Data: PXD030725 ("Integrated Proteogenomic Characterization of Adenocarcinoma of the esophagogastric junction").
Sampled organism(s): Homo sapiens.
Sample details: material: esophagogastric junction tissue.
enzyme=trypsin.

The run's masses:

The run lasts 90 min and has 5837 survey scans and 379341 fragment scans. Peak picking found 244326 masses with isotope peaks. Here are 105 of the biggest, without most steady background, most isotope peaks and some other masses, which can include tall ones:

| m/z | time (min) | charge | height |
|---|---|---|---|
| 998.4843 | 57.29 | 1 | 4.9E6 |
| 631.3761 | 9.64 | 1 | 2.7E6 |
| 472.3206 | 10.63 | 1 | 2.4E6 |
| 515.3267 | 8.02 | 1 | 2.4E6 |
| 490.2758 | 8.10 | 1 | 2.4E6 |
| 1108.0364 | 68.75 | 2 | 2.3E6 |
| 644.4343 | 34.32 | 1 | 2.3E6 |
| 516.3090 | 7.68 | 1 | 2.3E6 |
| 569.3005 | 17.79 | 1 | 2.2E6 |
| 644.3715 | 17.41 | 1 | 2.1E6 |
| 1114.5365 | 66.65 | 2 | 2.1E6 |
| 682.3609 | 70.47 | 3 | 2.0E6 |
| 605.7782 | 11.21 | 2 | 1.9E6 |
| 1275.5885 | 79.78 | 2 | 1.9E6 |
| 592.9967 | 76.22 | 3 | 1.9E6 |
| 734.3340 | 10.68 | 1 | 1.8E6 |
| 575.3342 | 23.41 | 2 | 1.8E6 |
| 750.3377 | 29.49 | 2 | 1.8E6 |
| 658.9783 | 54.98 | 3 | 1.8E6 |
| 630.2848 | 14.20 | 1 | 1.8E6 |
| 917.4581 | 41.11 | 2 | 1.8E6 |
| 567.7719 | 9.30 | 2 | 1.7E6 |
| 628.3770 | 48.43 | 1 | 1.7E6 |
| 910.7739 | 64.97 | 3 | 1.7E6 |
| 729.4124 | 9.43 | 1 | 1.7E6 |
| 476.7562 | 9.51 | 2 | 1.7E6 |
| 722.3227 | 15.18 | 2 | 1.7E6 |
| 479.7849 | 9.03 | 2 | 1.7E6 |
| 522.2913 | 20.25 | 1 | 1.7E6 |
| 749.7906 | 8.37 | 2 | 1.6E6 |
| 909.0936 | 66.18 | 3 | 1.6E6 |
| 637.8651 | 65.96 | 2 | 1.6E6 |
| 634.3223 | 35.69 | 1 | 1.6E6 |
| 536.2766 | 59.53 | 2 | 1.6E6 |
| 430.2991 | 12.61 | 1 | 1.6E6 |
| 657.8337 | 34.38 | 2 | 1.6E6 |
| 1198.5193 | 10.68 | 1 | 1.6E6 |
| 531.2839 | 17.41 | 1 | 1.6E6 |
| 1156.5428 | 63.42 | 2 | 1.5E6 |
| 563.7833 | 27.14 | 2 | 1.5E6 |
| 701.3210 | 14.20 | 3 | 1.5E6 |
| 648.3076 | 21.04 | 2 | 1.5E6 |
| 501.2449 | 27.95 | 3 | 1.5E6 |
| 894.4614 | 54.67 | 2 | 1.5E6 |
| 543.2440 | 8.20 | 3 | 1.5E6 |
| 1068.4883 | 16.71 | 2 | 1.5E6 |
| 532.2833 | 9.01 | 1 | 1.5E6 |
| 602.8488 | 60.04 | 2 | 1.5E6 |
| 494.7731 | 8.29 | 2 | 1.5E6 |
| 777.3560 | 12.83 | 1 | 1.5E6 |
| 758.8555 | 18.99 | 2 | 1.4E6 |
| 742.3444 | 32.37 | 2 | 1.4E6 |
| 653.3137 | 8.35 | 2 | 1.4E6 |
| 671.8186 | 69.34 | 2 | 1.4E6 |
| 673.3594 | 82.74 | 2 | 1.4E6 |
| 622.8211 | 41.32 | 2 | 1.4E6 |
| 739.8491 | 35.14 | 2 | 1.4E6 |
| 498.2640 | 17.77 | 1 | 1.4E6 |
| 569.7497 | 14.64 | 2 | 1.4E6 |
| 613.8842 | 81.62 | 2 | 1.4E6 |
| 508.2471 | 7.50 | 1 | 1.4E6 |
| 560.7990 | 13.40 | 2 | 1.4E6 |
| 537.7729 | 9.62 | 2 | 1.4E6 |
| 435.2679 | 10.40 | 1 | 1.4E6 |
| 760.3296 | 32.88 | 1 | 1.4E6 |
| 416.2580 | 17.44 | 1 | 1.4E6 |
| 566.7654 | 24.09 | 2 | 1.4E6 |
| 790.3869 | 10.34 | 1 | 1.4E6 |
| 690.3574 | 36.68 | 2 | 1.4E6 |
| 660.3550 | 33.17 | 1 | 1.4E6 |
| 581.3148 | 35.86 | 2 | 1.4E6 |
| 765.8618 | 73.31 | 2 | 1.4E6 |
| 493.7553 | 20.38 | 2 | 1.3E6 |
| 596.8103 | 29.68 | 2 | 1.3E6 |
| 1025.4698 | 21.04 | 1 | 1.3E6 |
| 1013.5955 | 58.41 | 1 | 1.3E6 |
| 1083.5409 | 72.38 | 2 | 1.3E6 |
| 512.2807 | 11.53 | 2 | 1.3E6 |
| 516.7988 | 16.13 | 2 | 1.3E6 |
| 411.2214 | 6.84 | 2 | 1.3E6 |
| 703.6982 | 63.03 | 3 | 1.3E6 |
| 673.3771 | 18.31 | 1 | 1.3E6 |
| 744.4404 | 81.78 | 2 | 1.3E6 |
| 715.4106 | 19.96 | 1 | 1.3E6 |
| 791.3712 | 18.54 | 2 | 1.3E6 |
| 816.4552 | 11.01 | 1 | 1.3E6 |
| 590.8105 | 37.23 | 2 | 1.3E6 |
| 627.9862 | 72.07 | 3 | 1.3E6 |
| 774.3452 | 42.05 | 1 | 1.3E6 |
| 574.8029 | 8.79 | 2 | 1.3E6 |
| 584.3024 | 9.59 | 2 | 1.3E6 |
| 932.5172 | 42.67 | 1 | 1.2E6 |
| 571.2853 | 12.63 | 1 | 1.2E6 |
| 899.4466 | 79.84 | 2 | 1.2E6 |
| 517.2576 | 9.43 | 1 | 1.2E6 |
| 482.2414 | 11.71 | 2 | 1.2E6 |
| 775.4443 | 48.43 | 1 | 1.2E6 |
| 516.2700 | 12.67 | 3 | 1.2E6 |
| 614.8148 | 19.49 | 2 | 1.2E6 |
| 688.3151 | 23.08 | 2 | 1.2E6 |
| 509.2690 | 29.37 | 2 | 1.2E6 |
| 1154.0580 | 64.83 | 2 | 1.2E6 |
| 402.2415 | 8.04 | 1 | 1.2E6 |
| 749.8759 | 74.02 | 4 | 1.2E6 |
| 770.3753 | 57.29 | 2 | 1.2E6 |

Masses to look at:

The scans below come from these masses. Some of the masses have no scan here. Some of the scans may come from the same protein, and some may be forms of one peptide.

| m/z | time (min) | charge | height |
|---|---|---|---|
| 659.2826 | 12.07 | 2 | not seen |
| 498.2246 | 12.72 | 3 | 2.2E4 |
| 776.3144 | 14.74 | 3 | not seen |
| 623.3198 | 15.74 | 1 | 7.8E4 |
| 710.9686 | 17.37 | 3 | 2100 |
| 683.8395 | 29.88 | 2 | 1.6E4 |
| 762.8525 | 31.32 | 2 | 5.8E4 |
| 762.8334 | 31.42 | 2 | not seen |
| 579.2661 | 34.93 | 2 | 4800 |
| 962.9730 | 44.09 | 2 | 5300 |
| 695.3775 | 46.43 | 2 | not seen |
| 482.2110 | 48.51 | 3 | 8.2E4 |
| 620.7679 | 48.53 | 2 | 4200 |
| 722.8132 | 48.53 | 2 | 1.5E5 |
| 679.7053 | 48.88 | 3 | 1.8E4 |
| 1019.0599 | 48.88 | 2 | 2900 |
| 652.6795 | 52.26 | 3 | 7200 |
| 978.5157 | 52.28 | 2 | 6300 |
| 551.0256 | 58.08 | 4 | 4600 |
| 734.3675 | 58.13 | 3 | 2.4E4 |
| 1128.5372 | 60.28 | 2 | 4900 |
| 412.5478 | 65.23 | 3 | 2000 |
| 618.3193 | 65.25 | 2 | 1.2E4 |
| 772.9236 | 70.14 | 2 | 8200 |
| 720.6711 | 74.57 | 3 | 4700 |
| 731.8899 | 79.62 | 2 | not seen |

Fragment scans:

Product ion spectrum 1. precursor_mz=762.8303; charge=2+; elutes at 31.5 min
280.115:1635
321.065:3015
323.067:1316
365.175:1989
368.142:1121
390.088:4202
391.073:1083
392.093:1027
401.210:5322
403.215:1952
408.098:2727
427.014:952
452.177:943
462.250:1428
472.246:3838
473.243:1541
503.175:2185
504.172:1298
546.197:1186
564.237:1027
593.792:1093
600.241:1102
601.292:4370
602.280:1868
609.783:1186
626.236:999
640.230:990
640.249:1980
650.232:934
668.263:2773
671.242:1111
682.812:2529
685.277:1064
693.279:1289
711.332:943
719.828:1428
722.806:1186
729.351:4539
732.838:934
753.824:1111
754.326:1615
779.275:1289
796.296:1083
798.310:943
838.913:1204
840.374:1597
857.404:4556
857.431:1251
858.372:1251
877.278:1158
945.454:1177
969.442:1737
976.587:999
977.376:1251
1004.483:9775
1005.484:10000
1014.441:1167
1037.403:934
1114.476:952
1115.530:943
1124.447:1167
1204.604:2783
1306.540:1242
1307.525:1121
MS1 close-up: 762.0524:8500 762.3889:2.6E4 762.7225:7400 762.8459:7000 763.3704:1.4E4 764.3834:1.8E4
Top hit: C[+57.0215]C[+57.0215]SIFQQEAPER (prob. 99%)
Identified fragments: 401.210 = y3 +PER; 472.246 = y4 +A; 601.292 = y5 +E; 729.351 = y6 +Q; 365.175 = y6(2+); 857.404 = y7 +Q; 1004.483 = y8 +F; 1204.604 = y10 +SI; 682.812 = y11(2+) +C[+57.0215]; 321.065 = b2 +C[+57.0215]C[+57.0215]; 408.098 = b3 +S; 668.263 = b5 +IF; 796.296 = b6 +Q; 1124.447 = b9 +QEA; 711.332 = y6-H2O; 840.374 = y7-NH3; 593.792 = y10-H2O(2+); 390.088 = b3-H2O; 503.175 = b4-H2O; 650.232 = b5-H2O; 779.275 = b6-NH3; 753.824 = precursor-H2O(2+); 754.326 = precursor-NH3(2+); 1005.484 = y8+i

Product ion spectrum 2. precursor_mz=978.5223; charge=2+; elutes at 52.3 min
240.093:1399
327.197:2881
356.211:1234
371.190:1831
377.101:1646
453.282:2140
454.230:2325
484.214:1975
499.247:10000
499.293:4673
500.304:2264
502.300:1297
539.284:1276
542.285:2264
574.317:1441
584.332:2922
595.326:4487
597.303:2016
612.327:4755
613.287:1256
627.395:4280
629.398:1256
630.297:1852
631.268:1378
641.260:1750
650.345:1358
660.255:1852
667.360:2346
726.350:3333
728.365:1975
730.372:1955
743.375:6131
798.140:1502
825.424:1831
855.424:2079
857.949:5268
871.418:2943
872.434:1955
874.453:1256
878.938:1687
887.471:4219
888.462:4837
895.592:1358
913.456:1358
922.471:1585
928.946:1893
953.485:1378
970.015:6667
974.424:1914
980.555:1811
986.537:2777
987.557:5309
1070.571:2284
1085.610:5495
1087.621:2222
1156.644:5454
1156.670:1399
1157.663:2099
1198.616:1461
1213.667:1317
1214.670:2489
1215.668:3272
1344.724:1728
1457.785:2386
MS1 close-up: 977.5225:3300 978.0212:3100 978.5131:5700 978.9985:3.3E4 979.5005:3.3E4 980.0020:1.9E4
Top hit: LQEQLMGAVVMEKPNIR (prob. 99%)
Identified fragments: 499.293 = y4; 627.395 = y5 +K; 887.471 = y7 +ME; 986.537 = y8 +V; 1085.610 = y9 +V; 1156.644 = y10 +A; 1213.667 = y11 +G; 1344.724 = y12 +M; 1457.785 = y13 +L; 857.949 = y15(2+) +EQ; 371.190 = b3 +LQE; 499.247 = b4 +Q; 612.327 = b5 +L; 743.375 = b6 +M; 871.418 = b8 +GA; 913.456 = y16-NH3(2+); 726.350 = b6-NH3; 953.485 = b9-NH3; 584.332 = a5; 970.015 = precursor-NH3(2+); 453.282 = KPNI internal

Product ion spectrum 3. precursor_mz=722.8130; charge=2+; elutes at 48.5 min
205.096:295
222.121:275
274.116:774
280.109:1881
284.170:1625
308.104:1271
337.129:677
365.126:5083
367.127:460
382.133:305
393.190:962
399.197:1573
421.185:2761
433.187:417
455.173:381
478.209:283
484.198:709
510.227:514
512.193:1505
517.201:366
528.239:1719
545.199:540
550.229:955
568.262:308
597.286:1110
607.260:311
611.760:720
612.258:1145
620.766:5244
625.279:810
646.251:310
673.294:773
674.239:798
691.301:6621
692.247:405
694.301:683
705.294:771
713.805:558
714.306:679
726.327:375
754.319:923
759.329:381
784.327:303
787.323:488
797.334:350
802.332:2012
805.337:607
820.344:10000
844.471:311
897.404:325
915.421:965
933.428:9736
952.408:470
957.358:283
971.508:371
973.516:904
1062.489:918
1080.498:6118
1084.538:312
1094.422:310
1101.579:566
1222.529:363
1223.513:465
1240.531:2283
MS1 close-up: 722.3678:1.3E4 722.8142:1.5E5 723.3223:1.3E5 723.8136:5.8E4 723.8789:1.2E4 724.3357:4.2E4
Top hit: GFC[+57.0215]FLEYEDHK (prob. 99%)
Identified fragments: 284.170 = y2 +HK; 399.197 = y3 +D; 528.239 = y4 +E; 691.301 = y5 +Y; 820.344 = y6 +E; 933.428 = y7 +L; 1080.498 = y8 +F; 1240.531 = y9 +C[+57.0215]; 620.766 = y9(2+); 694.301 = y10(2+) +F; 205.096 = b2 +GF; 365.126 = b3 +C[+57.0215]; 512.193 = b4 +F; 625.279 = b5 +L; 754.319 = b6 +E; 510.227 = y4-H2O; 673.294 = y5-H2O; 802.332 = y6-H2O; 915.421 = y7-H2O; 1062.489 = y8-H2O; 611.760 = y9-H2O(2+); 612.258 = y9-NH3(2+); 337.129 = a3; 484.198 = a4; 597.286 = a5; 726.327 = a6; 713.805 = precursor-H2O(2+); 280.109 = FC[+57.0215]-CO internal; 308.104 = FC[+57.0215] internal; 382.133 = EDH internal; 455.173 = FC[+57.0215]F internal; 545.199 = YEDH internal; 550.229 = C[+57.0215]FLE internal; 714.306 = precursor-H2O(2+)+i

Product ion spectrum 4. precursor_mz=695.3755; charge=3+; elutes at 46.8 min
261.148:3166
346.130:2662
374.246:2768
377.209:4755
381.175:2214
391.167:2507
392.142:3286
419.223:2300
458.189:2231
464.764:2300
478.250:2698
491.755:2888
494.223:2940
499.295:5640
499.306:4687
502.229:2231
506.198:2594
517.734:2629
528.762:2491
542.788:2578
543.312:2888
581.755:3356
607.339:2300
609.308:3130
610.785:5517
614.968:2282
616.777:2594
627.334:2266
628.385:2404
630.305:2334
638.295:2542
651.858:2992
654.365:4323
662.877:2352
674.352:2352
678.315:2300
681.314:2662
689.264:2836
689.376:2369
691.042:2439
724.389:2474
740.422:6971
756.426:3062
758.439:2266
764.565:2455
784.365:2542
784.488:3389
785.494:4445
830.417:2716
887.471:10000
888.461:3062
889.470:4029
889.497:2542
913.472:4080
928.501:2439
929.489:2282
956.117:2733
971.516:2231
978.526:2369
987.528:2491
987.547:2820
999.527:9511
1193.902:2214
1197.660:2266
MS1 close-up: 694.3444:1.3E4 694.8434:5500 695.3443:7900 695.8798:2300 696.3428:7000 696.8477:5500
Top hit: KLQEQLMGAVVMEKPNIR (prob. 99%)
Identified fragments: 756.426 = y6; 887.471 = y7 +M; 543.312 = y9(2+) +VV; 607.339 = y11(2+) +GA; 978.526 = y17(2+); 499.295 = b4; 627.334 = b5 +Q; 740.422 = b6 +L; 928.501 = b8 +MG; 999.527 = b9 +A; 1197.660 = b11 +VV; 913.472 = y16-NH3(2+); 491.755 = b9-NH3(2+); 689.376 = precursor-H2O(3+); 502.229 = EQLM internal

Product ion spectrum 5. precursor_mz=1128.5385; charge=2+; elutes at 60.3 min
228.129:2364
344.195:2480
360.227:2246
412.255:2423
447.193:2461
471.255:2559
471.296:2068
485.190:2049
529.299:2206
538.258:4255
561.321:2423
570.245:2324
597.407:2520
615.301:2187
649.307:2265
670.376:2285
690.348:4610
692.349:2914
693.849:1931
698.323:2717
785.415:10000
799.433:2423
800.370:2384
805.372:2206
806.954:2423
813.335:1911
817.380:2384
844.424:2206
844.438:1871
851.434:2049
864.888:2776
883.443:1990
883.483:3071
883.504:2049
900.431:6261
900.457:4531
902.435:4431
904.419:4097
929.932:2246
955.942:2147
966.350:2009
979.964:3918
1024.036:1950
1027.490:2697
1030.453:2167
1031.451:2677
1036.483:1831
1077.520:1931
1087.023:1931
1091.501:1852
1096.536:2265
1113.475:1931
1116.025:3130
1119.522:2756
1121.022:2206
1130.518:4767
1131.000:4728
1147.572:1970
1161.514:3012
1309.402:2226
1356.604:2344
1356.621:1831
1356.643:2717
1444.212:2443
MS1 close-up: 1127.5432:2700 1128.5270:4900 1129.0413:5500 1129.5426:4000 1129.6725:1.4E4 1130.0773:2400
Top hit: VVTVEWADPVEEPDPEVM[+15.9949]AK (prob. 55%) / something else (prob. 45%)
Identified fragments: 690.348 = y6; 805.372 = y7 +D; 902.435 = y8 +P; 1031.451 = y9 +E; 1356.643 = y12 +PVE; 864.888 = y15(2+) +WAD; 785.415 = b7; 900.457 = b8 +D; 529.299 = y5-CH4SO; 1096.536 = precursor-CH4SO(2+); 1119.522 = precursor-H2O(2+); 447.193 = EVM[+15.9949]A internal

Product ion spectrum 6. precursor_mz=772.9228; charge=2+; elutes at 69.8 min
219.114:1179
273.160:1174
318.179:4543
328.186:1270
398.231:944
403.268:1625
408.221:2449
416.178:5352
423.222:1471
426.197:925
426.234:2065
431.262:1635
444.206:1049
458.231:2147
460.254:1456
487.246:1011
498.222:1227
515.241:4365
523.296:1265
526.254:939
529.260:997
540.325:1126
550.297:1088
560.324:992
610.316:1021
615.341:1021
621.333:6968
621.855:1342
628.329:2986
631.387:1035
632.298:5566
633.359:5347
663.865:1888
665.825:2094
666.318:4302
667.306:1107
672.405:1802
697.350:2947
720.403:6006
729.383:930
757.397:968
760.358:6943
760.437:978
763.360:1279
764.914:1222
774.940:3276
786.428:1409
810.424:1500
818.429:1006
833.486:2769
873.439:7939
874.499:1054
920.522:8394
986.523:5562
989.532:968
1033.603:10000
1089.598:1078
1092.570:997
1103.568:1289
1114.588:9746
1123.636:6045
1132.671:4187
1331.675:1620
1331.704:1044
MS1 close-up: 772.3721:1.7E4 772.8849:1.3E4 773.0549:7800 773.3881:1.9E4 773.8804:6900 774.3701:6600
Top hit: FAVIGALLQSSGPER (prob. 99%)
Identified fragments: 458.231 = y4; 632.298 = y6 +SS; 760.358 = y7 +Q; 873.439 = y8 +L; 986.523 = y9 +L; 1114.588 = y11 +GA; 663.865 = y13(2+) +VI; 219.114 = b2 +FA; 318.179 = b3 +V; 431.262 = b4 +I; 672.405 = b7 +GAL; 403.268 = a4

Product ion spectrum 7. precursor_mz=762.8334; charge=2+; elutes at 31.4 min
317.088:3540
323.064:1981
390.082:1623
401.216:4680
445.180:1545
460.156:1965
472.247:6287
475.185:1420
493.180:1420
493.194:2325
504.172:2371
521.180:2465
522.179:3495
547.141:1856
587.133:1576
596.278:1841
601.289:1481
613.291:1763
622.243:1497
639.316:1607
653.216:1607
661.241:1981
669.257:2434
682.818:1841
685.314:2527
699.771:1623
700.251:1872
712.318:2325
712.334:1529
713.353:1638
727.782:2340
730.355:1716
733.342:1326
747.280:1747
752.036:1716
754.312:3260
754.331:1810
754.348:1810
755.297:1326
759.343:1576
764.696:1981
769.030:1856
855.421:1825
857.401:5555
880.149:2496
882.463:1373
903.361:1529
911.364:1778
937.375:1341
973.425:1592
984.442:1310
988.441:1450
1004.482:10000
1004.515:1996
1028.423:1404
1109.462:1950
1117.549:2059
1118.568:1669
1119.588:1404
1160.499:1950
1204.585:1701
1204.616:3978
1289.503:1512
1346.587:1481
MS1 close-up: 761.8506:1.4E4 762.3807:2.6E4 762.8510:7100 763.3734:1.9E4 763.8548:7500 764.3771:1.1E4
The same precursor as scan 1 and at about the same time. Recurring here: scan 1's y3, y4, y5, y7, y8, y10 and y11(2+).
Top hit: C[+57.0215]C[+57.0215]SIFQQEAPER (prob. 99%)
Identified fragments: 401.216 = y3 +PER; 472.247 = y4 +A; 601.289 = y5 +E; 857.401 = y7 +QQ; 1004.482 = y8 +F; 1117.549 = y9 +I; 1204.585 = y10 +S; 682.818 = y11(2+) +C[+57.0215]; 521.180 = b4; 712.318 = y6-NH3; 1346.587 = y11-H2O; 390.082 = b3-H2O; 754.312 = precursor-NH3(2+)

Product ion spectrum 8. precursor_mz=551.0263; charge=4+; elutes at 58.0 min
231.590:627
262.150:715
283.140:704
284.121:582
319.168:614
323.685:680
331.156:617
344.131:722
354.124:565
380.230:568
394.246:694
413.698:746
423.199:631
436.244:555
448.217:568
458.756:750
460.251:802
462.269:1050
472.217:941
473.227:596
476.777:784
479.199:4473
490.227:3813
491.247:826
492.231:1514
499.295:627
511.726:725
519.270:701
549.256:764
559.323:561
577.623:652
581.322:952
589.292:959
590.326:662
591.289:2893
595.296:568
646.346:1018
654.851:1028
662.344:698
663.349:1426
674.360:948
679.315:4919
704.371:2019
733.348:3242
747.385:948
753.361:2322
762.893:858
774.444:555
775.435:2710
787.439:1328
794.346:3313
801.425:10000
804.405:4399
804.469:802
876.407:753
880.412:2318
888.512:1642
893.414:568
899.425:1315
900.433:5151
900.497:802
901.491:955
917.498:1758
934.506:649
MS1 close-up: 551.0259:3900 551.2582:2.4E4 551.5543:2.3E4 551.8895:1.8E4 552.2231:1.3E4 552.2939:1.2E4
Top hit: QHKPSIIFIDEVDSLC[+57.0215]GSR (prob. 90%)
Identified fragments: 262.150 = y2 +SR; 319.168 = y3 +G; 479.199 = y4 +C[+57.0215]; 679.315 = y6 +SL; 794.346 = y7 +D; 893.414 = y8 +V; 511.726 = y9(2+) +E; 804.469 = b7; 590.326 = b10(2+) +FID; 654.851 = b11(2+) +E; 704.371 = b12(2+) +V; 231.590 = y4-NH3(2+); 331.156 = y6-H2O(2+); 674.360 = b6-NH3; 787.439 = b7-NH3; 934.506 = b8-NH3; 581.322 = b10-H2O(2+); 646.346 = b11-NH3(2+)

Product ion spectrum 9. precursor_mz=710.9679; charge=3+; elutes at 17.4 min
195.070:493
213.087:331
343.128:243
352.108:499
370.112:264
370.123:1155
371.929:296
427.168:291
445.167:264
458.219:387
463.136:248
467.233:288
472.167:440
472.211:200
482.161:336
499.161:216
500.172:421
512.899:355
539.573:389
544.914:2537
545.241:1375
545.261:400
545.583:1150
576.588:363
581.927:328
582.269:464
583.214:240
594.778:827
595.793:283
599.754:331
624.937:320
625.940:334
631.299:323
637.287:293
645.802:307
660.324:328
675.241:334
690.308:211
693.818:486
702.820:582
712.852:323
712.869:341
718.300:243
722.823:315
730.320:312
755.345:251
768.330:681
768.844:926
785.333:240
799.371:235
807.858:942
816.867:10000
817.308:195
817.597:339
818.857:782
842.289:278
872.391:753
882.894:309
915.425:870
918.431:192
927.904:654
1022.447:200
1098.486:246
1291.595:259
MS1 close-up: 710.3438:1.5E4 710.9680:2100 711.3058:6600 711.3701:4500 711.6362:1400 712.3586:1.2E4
Top hit: [-18.0106]-EEEEPMDTSSVTHTEHYK (prob. 35%) / something else (prob. 65%)
Identified fragments: 915.425 = y7; 458.219 = y7(2+); 594.778 = y10(2+) +SSV; 702.820 = y12(2+) +DT; 768.330 = y13(2+) +M; 816.867 = y14(2+) +P; 370.123 = b3 +[-18.0106]-EEE; 499.161 = b4 +E; 842.289 = b7 +PMD; 693.818 = y12-H2O(2+); 807.858 = y14-H2O(2+); 872.391 = y15-H2O(2+); 352.108 = b3-H2O; 213.087 = a2

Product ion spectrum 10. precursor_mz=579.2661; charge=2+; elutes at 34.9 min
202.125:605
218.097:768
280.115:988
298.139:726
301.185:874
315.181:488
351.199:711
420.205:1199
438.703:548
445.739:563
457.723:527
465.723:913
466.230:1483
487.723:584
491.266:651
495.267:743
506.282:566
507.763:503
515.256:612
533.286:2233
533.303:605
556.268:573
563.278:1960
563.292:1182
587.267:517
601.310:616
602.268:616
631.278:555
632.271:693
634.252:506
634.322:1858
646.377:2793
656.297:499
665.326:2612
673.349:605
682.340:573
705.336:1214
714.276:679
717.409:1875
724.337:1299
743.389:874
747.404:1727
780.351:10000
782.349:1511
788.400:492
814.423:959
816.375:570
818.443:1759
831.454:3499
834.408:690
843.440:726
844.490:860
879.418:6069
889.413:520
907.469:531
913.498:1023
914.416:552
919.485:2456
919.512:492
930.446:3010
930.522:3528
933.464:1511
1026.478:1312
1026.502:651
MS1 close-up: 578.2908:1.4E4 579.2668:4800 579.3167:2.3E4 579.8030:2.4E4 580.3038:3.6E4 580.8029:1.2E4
Top hit: MFVDSSC[+57.0215]ALK (prob. 99%)
Identified fragments: 491.266 = y4; 665.326 = y6 +SS; 780.351 = y7 +D; 879.418 = y8 +V; 1026.502 = y9 +F

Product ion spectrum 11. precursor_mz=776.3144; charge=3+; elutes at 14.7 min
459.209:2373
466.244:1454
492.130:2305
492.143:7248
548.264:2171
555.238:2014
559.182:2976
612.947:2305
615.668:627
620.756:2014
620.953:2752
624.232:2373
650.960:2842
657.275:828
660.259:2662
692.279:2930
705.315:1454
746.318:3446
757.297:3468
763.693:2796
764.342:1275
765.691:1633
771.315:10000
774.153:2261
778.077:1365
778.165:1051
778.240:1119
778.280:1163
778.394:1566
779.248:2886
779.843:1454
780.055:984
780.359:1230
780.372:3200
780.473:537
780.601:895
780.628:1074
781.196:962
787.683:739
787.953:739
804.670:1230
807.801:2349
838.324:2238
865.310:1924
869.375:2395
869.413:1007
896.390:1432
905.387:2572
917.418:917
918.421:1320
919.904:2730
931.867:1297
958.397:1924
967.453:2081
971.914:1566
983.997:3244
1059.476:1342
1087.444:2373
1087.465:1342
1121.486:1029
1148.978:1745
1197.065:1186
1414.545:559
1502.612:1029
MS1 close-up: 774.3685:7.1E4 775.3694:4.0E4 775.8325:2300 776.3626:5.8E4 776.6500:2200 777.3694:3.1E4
Top hit: C[+57.0215]TDDVRPQDC[+57.0215]YHGAGEQYR (prob. 90%)
Identified fragments: 466.244 = y3 +QYR; 780.359 = y7; 917.418 = y8 +H; 459.209 = y8(2+); 620.756 = y10(2+) +C[+57.0215]Y; 918.421 = y15(2+); 492.143 = b4; 1087.444 = b9; 624.232 = b10(2+) +C[+57.0215]; 838.324 = b14(2+); 705.315 = y6-H2O

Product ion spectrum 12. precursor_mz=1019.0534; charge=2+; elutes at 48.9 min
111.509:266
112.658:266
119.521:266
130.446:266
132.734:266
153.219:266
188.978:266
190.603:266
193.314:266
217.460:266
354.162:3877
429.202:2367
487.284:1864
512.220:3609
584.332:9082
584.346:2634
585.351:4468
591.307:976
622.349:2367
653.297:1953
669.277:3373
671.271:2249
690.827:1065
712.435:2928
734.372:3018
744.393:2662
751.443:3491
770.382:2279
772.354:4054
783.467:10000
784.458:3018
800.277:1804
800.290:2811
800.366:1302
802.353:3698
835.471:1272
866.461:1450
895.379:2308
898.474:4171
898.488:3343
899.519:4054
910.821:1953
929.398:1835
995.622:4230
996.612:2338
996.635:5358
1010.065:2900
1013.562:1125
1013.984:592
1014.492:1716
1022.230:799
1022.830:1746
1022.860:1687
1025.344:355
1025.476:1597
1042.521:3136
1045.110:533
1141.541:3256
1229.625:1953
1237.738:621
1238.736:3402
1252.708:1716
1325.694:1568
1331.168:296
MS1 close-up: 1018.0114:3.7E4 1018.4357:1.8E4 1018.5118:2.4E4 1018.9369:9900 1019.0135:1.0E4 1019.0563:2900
Top hit: EIEGEEIEIVLAKPPDKK (prob. 99%)
Identified fragments: 487.284 = y4; 584.346 = y5 +P; 712.435 = y6 +K; 783.467 = y7 +A; 995.622 = y9 +VL; 1237.738 = y11 +EI; 429.202 = b4; 800.366 = b7 +EEI; 929.398 = b8 +E; 1141.541 = b10 +IV; 1325.694 = b12 +LA; 354.162 = b3-H2O; 669.277 = b6-H2O; 1010.065 = precursor-H2O(2+)

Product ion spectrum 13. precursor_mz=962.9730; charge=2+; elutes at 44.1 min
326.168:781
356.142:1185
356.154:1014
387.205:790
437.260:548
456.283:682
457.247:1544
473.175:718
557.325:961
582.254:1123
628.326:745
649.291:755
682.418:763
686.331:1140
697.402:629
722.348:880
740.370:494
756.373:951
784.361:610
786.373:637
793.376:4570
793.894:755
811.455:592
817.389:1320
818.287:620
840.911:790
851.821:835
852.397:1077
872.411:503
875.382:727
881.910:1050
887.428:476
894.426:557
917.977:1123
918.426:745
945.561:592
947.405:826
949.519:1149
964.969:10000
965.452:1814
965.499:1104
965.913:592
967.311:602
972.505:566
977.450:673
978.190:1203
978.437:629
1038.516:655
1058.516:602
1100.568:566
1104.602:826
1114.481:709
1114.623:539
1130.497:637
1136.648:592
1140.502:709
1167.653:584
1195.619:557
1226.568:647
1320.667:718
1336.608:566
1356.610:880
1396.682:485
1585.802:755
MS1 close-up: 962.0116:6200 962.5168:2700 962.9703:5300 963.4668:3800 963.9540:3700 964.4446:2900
Top hit: VVQELLEHGVC[+57.0215]EEVER (prob. 90%)
Identified fragments: 977.450 = y8; 1114.481 = y9 +H; 1356.610 = y11 +LE; 682.418 = b6; 811.455 = b7 +E; 1104.602 = b10 +HGV

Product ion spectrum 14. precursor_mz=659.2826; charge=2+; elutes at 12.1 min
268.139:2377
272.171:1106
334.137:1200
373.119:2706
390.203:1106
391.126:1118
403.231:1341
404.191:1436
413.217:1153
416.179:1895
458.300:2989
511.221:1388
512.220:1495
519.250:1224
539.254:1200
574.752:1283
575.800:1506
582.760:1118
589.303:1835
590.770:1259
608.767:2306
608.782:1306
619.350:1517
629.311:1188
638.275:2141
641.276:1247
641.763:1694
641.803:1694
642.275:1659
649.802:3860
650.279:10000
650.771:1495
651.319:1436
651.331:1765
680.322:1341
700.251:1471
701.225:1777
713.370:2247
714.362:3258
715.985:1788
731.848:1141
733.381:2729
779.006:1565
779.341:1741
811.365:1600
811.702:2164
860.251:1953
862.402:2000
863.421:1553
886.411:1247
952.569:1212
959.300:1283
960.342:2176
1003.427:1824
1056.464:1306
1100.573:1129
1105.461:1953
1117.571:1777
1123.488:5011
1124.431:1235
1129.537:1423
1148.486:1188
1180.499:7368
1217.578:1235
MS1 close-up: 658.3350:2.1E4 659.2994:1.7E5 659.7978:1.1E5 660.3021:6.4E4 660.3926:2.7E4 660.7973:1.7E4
Top hit: HGTC[+57.0215]EDC[+57.0215]VLAR (prob. 99%)
Identified fragments: 458.300 = y4; 733.381 = y6 +DC[+57.0215]; 862.402 = y7 +E; 1123.488 = y9 +TC[+57.0215]; 1180.499 = y10 +G; 860.251 = b7; 1105.461 = y9-H2O; 268.139 = a3; 650.279 = precursor-H2O(2+); 650.771 = precursor-NH3(2+); 391.126 = TC[+57.0215]E internal

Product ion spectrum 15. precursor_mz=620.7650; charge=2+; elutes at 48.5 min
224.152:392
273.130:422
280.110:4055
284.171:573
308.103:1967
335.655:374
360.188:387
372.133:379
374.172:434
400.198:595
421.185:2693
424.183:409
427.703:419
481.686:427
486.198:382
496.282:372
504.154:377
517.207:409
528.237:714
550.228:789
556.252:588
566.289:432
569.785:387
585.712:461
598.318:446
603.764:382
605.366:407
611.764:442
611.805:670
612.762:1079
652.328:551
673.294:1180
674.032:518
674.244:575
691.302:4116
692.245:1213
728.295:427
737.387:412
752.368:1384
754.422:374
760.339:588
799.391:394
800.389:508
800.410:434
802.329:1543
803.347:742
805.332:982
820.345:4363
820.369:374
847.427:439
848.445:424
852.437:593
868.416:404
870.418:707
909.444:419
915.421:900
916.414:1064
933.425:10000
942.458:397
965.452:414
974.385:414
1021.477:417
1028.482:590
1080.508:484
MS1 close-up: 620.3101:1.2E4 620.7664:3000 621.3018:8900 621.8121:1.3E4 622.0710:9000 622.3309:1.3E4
Compared with scan 3, the neutral mass is about 204.10 Da lighter. The two peak together, so the shorter may have broken off the longer in the ion source. The peaks in common include scan 3's y2, y4, y5, y6, y7 and y8. Shifted by that mass: that scan's b4 to 308.103 (b2 here), b5 to 421.185 (b3 here), b6 to 550.228 (b4 here).
Top hit: C[+57.0215]FLEYEDHK (prob. 99%)
Identified fragments: 284.171 = y2 +HK; 528.237 = y4 +ED; 691.302 = y5 +Y; 820.345 = y6 +E; 933.425 = y7 +L; 1080.508 = y8 +F; 308.103 = b2 +C[+57.0215]F; 421.185 = b3 +L; 550.228 = b4 +E; 673.294 = y5-H2O; 802.329 = y6-H2O; 915.421 = y7-H2O; 916.414 = y7-NH3; 280.110 = a2; 611.764 = precursor-H2O(2+)

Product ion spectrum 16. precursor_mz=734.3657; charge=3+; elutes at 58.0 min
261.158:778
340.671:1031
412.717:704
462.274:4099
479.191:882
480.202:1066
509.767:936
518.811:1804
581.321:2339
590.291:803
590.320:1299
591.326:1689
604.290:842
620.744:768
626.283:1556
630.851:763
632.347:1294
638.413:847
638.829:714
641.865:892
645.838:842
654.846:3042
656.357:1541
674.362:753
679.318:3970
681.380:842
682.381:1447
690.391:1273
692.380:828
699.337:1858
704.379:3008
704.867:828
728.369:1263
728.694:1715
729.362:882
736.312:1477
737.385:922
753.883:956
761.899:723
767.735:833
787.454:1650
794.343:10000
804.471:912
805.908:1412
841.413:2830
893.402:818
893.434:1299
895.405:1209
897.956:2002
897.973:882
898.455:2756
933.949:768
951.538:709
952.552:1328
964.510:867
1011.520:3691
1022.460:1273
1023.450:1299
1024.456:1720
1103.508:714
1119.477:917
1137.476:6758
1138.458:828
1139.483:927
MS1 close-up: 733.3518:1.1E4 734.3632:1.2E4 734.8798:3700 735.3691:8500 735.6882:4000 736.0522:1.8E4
The same neutral mass as scan 8, at another charge and at about the same time. The peaks in common include scan 8's b7, b10(2+), b11(2+), b12(2+), y6, y7 and y8.
Top hit: QHKPSIIFIDEVDSLC[+57.0215]GSR (prob. 90%)
Identified fragments: 679.318 = y6; 794.343 = y7 +D; 893.402 = y8 +V; 1022.460 = y9 +E; 1137.476 = y10 +D; 804.471 = b7; 951.538 = b8 +F; 590.320 = b10(2+) +ID; 654.846 = b11(2+) +E; 704.379 = b12(2+) +V; 761.899 = b13(2+) +D; 1119.477 = y10-H2O; 674.362 = b6-NH3; 787.454 = b7-NH3; 581.321 = b10-H2O(2+); 645.838 = b11-H2O(2+); 728.369 = precursor-H2O(3+); 728.694 = precursor-NH3(3+); 261.158 = IF internal

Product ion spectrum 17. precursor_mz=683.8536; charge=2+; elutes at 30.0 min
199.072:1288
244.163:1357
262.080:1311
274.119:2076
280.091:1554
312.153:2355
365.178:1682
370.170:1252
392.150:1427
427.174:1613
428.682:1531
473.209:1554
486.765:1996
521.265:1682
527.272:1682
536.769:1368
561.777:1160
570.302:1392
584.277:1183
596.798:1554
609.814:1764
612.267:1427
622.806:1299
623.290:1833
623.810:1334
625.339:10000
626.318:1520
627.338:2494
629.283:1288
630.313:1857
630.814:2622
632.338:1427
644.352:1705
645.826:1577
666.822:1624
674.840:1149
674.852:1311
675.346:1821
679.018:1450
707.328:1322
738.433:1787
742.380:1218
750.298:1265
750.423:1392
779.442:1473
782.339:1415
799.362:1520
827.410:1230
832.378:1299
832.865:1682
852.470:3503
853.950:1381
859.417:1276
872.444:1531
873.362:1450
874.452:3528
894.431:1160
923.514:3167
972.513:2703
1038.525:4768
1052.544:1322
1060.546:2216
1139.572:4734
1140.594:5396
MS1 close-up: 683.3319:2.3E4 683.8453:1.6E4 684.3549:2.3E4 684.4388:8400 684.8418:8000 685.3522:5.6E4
Top hit: NLTDANIHELAR (prob. 99%)
Identified fragments: 625.339 = y5; 738.433 = y6 +I; 852.470 = y7 +N; 923.514 = y8 +A; 1038.525 = y9 +D; 1139.572 = y10 +T; 570.302 = y10(2+); 629.283 = b6; 742.380 = b7 +I; 596.798 = b11(2+); 561.777 = y10-NH3(2+); 312.153 = b3-NH3; 427.174 = b4-NH3; 612.267 = b6-NH3; 674.852 = precursor-H2O(2+); 675.346 = precursor-NH3(2+)

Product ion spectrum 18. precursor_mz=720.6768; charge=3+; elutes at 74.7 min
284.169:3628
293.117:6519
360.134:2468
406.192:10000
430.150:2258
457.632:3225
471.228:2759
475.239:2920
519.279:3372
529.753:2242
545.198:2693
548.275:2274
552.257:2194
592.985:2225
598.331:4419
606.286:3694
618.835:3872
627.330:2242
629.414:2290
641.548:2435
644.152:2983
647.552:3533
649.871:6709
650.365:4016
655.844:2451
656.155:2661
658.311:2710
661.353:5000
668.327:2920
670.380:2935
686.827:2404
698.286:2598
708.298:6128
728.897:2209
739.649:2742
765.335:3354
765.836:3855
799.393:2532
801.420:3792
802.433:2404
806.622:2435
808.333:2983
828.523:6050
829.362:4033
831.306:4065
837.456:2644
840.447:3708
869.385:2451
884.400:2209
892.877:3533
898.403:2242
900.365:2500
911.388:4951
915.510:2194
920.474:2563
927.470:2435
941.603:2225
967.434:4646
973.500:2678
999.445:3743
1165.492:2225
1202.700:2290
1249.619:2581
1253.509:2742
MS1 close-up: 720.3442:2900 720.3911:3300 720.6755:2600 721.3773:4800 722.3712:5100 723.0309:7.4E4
Top hit: ILIYELYSEDLSDMHYR (prob. 90%)
Identified fragments: 475.239 = y3 +HYR; 606.286 = y4 +M; 808.333 = y6 +SD; 1165.492 = y9 +EDL; 708.298 = y11(2+) +YS; 829.362 = y13(2+) +EL; 967.434 = y15(2+) +IY

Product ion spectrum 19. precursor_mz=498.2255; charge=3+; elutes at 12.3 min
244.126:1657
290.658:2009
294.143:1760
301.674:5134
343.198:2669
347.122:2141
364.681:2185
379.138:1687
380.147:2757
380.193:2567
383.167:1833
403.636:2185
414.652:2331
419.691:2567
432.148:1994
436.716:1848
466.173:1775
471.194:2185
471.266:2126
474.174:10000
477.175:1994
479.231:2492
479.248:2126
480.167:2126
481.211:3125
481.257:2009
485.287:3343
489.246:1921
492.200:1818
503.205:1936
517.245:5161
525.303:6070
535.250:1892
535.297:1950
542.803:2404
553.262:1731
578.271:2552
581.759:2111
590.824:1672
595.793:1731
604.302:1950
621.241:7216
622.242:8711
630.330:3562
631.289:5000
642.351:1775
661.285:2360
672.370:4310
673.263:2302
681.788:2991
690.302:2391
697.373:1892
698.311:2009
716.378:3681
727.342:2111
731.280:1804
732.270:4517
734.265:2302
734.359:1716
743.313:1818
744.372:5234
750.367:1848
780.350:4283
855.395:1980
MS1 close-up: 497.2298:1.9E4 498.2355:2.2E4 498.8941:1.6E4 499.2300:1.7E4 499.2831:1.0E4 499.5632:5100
Top hit: IHHELNQFC[+57.0215]SAH (prob. 99%)
Identified fragments: 474.174 = y4; 621.241 = y5 +F; 690.302 = y11(2+); 517.245 = b4; 630.330 = b5 +L; 744.372 = b6 +N; 436.716 = b7(2+) +Q; 731.280 = y6-H2O; 732.270 = y6-NH3; 681.788 = y11-NH3(2+); 727.342 = b6-NH3; 855.395 = b7-NH3; 581.759 = b9-NH3(2+); 716.378 = a6; 380.193 = HEL internal; 466.173 = FC[+57.0215]SA internal

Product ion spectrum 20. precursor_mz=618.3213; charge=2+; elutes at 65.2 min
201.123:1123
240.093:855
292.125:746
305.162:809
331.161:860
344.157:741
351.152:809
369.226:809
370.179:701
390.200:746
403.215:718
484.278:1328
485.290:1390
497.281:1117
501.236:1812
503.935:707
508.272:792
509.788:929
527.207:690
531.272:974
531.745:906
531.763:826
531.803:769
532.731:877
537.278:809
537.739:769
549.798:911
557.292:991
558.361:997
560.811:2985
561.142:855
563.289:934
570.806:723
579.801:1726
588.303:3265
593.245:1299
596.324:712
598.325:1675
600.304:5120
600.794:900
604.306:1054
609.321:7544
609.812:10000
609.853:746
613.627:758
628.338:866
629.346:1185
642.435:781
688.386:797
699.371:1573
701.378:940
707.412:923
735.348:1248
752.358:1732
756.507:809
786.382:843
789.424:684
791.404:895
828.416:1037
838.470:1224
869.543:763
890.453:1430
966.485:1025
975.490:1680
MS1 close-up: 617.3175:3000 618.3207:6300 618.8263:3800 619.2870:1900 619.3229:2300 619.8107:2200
Top hit: FLFEVVPGGDR (prob. 99%)
Identified fragments: 501.236 = y5; 600.304 = y6 +V; 699.371 = y7 +V; 828.416 = y8 +E; 975.490 = y9 +F; 609.321 = precursor-H2O(2+); 609.812 = precursor-NH3(2+); 390.200 = LFE internal

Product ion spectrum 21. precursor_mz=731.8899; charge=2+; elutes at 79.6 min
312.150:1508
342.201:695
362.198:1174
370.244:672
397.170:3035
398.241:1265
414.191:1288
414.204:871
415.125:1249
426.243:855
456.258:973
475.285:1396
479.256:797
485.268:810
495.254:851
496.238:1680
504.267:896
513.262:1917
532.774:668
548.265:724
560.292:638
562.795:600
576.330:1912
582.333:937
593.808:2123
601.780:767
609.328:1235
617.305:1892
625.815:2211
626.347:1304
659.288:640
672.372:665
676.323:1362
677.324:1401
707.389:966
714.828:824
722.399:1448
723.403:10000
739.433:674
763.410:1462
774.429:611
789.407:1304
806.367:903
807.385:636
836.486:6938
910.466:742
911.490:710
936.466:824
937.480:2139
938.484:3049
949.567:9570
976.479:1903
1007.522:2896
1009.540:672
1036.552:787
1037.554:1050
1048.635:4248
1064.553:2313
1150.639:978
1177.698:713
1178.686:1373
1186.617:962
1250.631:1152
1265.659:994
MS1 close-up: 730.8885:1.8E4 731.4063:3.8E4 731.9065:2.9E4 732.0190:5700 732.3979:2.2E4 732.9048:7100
Top hit: VIWGPFGGGIFGQK (prob. 90%)
Identified fragments: 479.256 = y4; 763.410 = y8; 910.466 = y9 +F; 1007.522 = y10 +P; 504.267 = y10(2+); 1064.553 = y11 +G; 532.774 = y11(2+); 1250.631 = y12 +W; 625.815 = y12(2+); 456.258 = b4; 617.305 = y12-NH3(2+)
Likely also present: GNLEVLLFTIQSK (2+), giving 475.285 = y4; 513.262 = b5; 576.330 = y5; 626.347 = b6; 723.403 = y6; 739.433 = b7; 836.486 = y7; 949.567 = y8; 1048.635 = y9

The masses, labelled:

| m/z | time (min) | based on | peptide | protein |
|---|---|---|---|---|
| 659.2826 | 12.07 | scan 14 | HGTC[+57.0215]EDC[+57.0215]VLAR | SEMA4D |
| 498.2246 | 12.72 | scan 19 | IHHELNQFC[+57.0215]SAH | ERLIN1 |
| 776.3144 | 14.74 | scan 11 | C[+57.0215]TDDVRPQDC[+57.0215]YHGAGEQYR | MST1 (or a close relative) |
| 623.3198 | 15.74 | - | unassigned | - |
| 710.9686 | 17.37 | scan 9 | [-18.0106]-EEEEPMDTSSVTHTEHYK (only a guess) | HNRNPR, if the peptide is right |
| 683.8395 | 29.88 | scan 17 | NLTDANIHELAR | VPS4A |
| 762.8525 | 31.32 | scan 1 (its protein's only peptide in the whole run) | C[+57.0215]C[+57.0215]SIFQQEAPER | CCR5 (rests on one peptide) |
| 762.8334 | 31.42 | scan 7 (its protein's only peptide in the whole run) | C[+57.0215]C[+57.0215]SIFQQEAPER | CCR5 (rests on one peptide) |
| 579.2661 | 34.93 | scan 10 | MFVDSSC[+57.0215]ALK | ERLIN1 |
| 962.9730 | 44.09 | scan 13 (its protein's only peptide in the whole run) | VVQELLEHGVC[+57.0215]EEVER | POLM (rests on one peptide) |
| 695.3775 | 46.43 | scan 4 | KLQEQLMGAVVMEKPNIR | VPS4A |
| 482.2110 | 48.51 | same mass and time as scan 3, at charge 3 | GFC[+57.0215]FLEYEDHK | HNRNPR (or a close relative) |
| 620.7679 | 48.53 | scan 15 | C[+57.0215]FLEYEDHK | HNRNPR (or a close relative) |
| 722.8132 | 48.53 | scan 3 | GFC[+57.0215]FLEYEDHK | HNRNPR (or a close relative) |
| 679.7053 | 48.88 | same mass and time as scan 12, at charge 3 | EIEGEEIEIVLAKPPDKK | HNRNPR |
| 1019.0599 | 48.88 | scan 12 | EIEGEEIEIVLAKPPDKK | HNRNPR |
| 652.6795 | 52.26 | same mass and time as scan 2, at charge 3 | LQEQLMGAVVMEKPNIR | VPS4A |
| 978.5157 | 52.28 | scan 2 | LQEQLMGAVVMEKPNIR | VPS4A |
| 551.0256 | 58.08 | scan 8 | QHKPSIIFIDEVDSLC[+57.0215]GSR | VPS4A |
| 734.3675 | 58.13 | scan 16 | QHKPSIIFIDEVDSLC[+57.0215]GSR | VPS4A |
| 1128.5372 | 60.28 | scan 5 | VVTVEWADPVEEPDPEVM[+15.9949]AK (uncertain) | HNRNPR, if the peptide is right |
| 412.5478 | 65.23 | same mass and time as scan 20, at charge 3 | FLFEVVPGGDR | ARHGAP24 |
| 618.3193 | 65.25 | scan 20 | FLFEVVPGGDR | ARHGAP24 |
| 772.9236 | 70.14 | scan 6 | FAVIGALLQSSGPER | MRPL44 |
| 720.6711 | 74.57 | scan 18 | ILIYELYSEDLSDMHYR | IFT122 |
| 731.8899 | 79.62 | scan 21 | VIWGPFGGGIFGQK | ARHGAP24 |

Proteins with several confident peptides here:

- Scans 2, 4, 8, 16 and 17: 4 peptides of Vacuolar protein sorting-associated protein 4A (VPS4A, Q9UN37). These scans cover residues 108-125, 218-236 and 313-324 of its 437 residues.
- Scans 3, 12 and 15: 3 peptides of Heterogeneous nuclear ribonucleoprotein R (HNRNPR, O43390). These scans cover residues 290-300 and 398-415 of its 633 residues. 2 of the peptides could also come from a close relative. Scans 5 and 9 may belong here too.
- Scans 10 and 19: 2 peptides of Erlin-1 (ERLIN1, O75477). These scans cover residues 122-133 and 306-315 of its 348 residues.
- Scans 20 and 21: 2 peptides of Rho GTPase-activating protein 24 (ARHGAP24, Q8N264). These scans cover residues 83-93 and 123-136 of its 748 residues.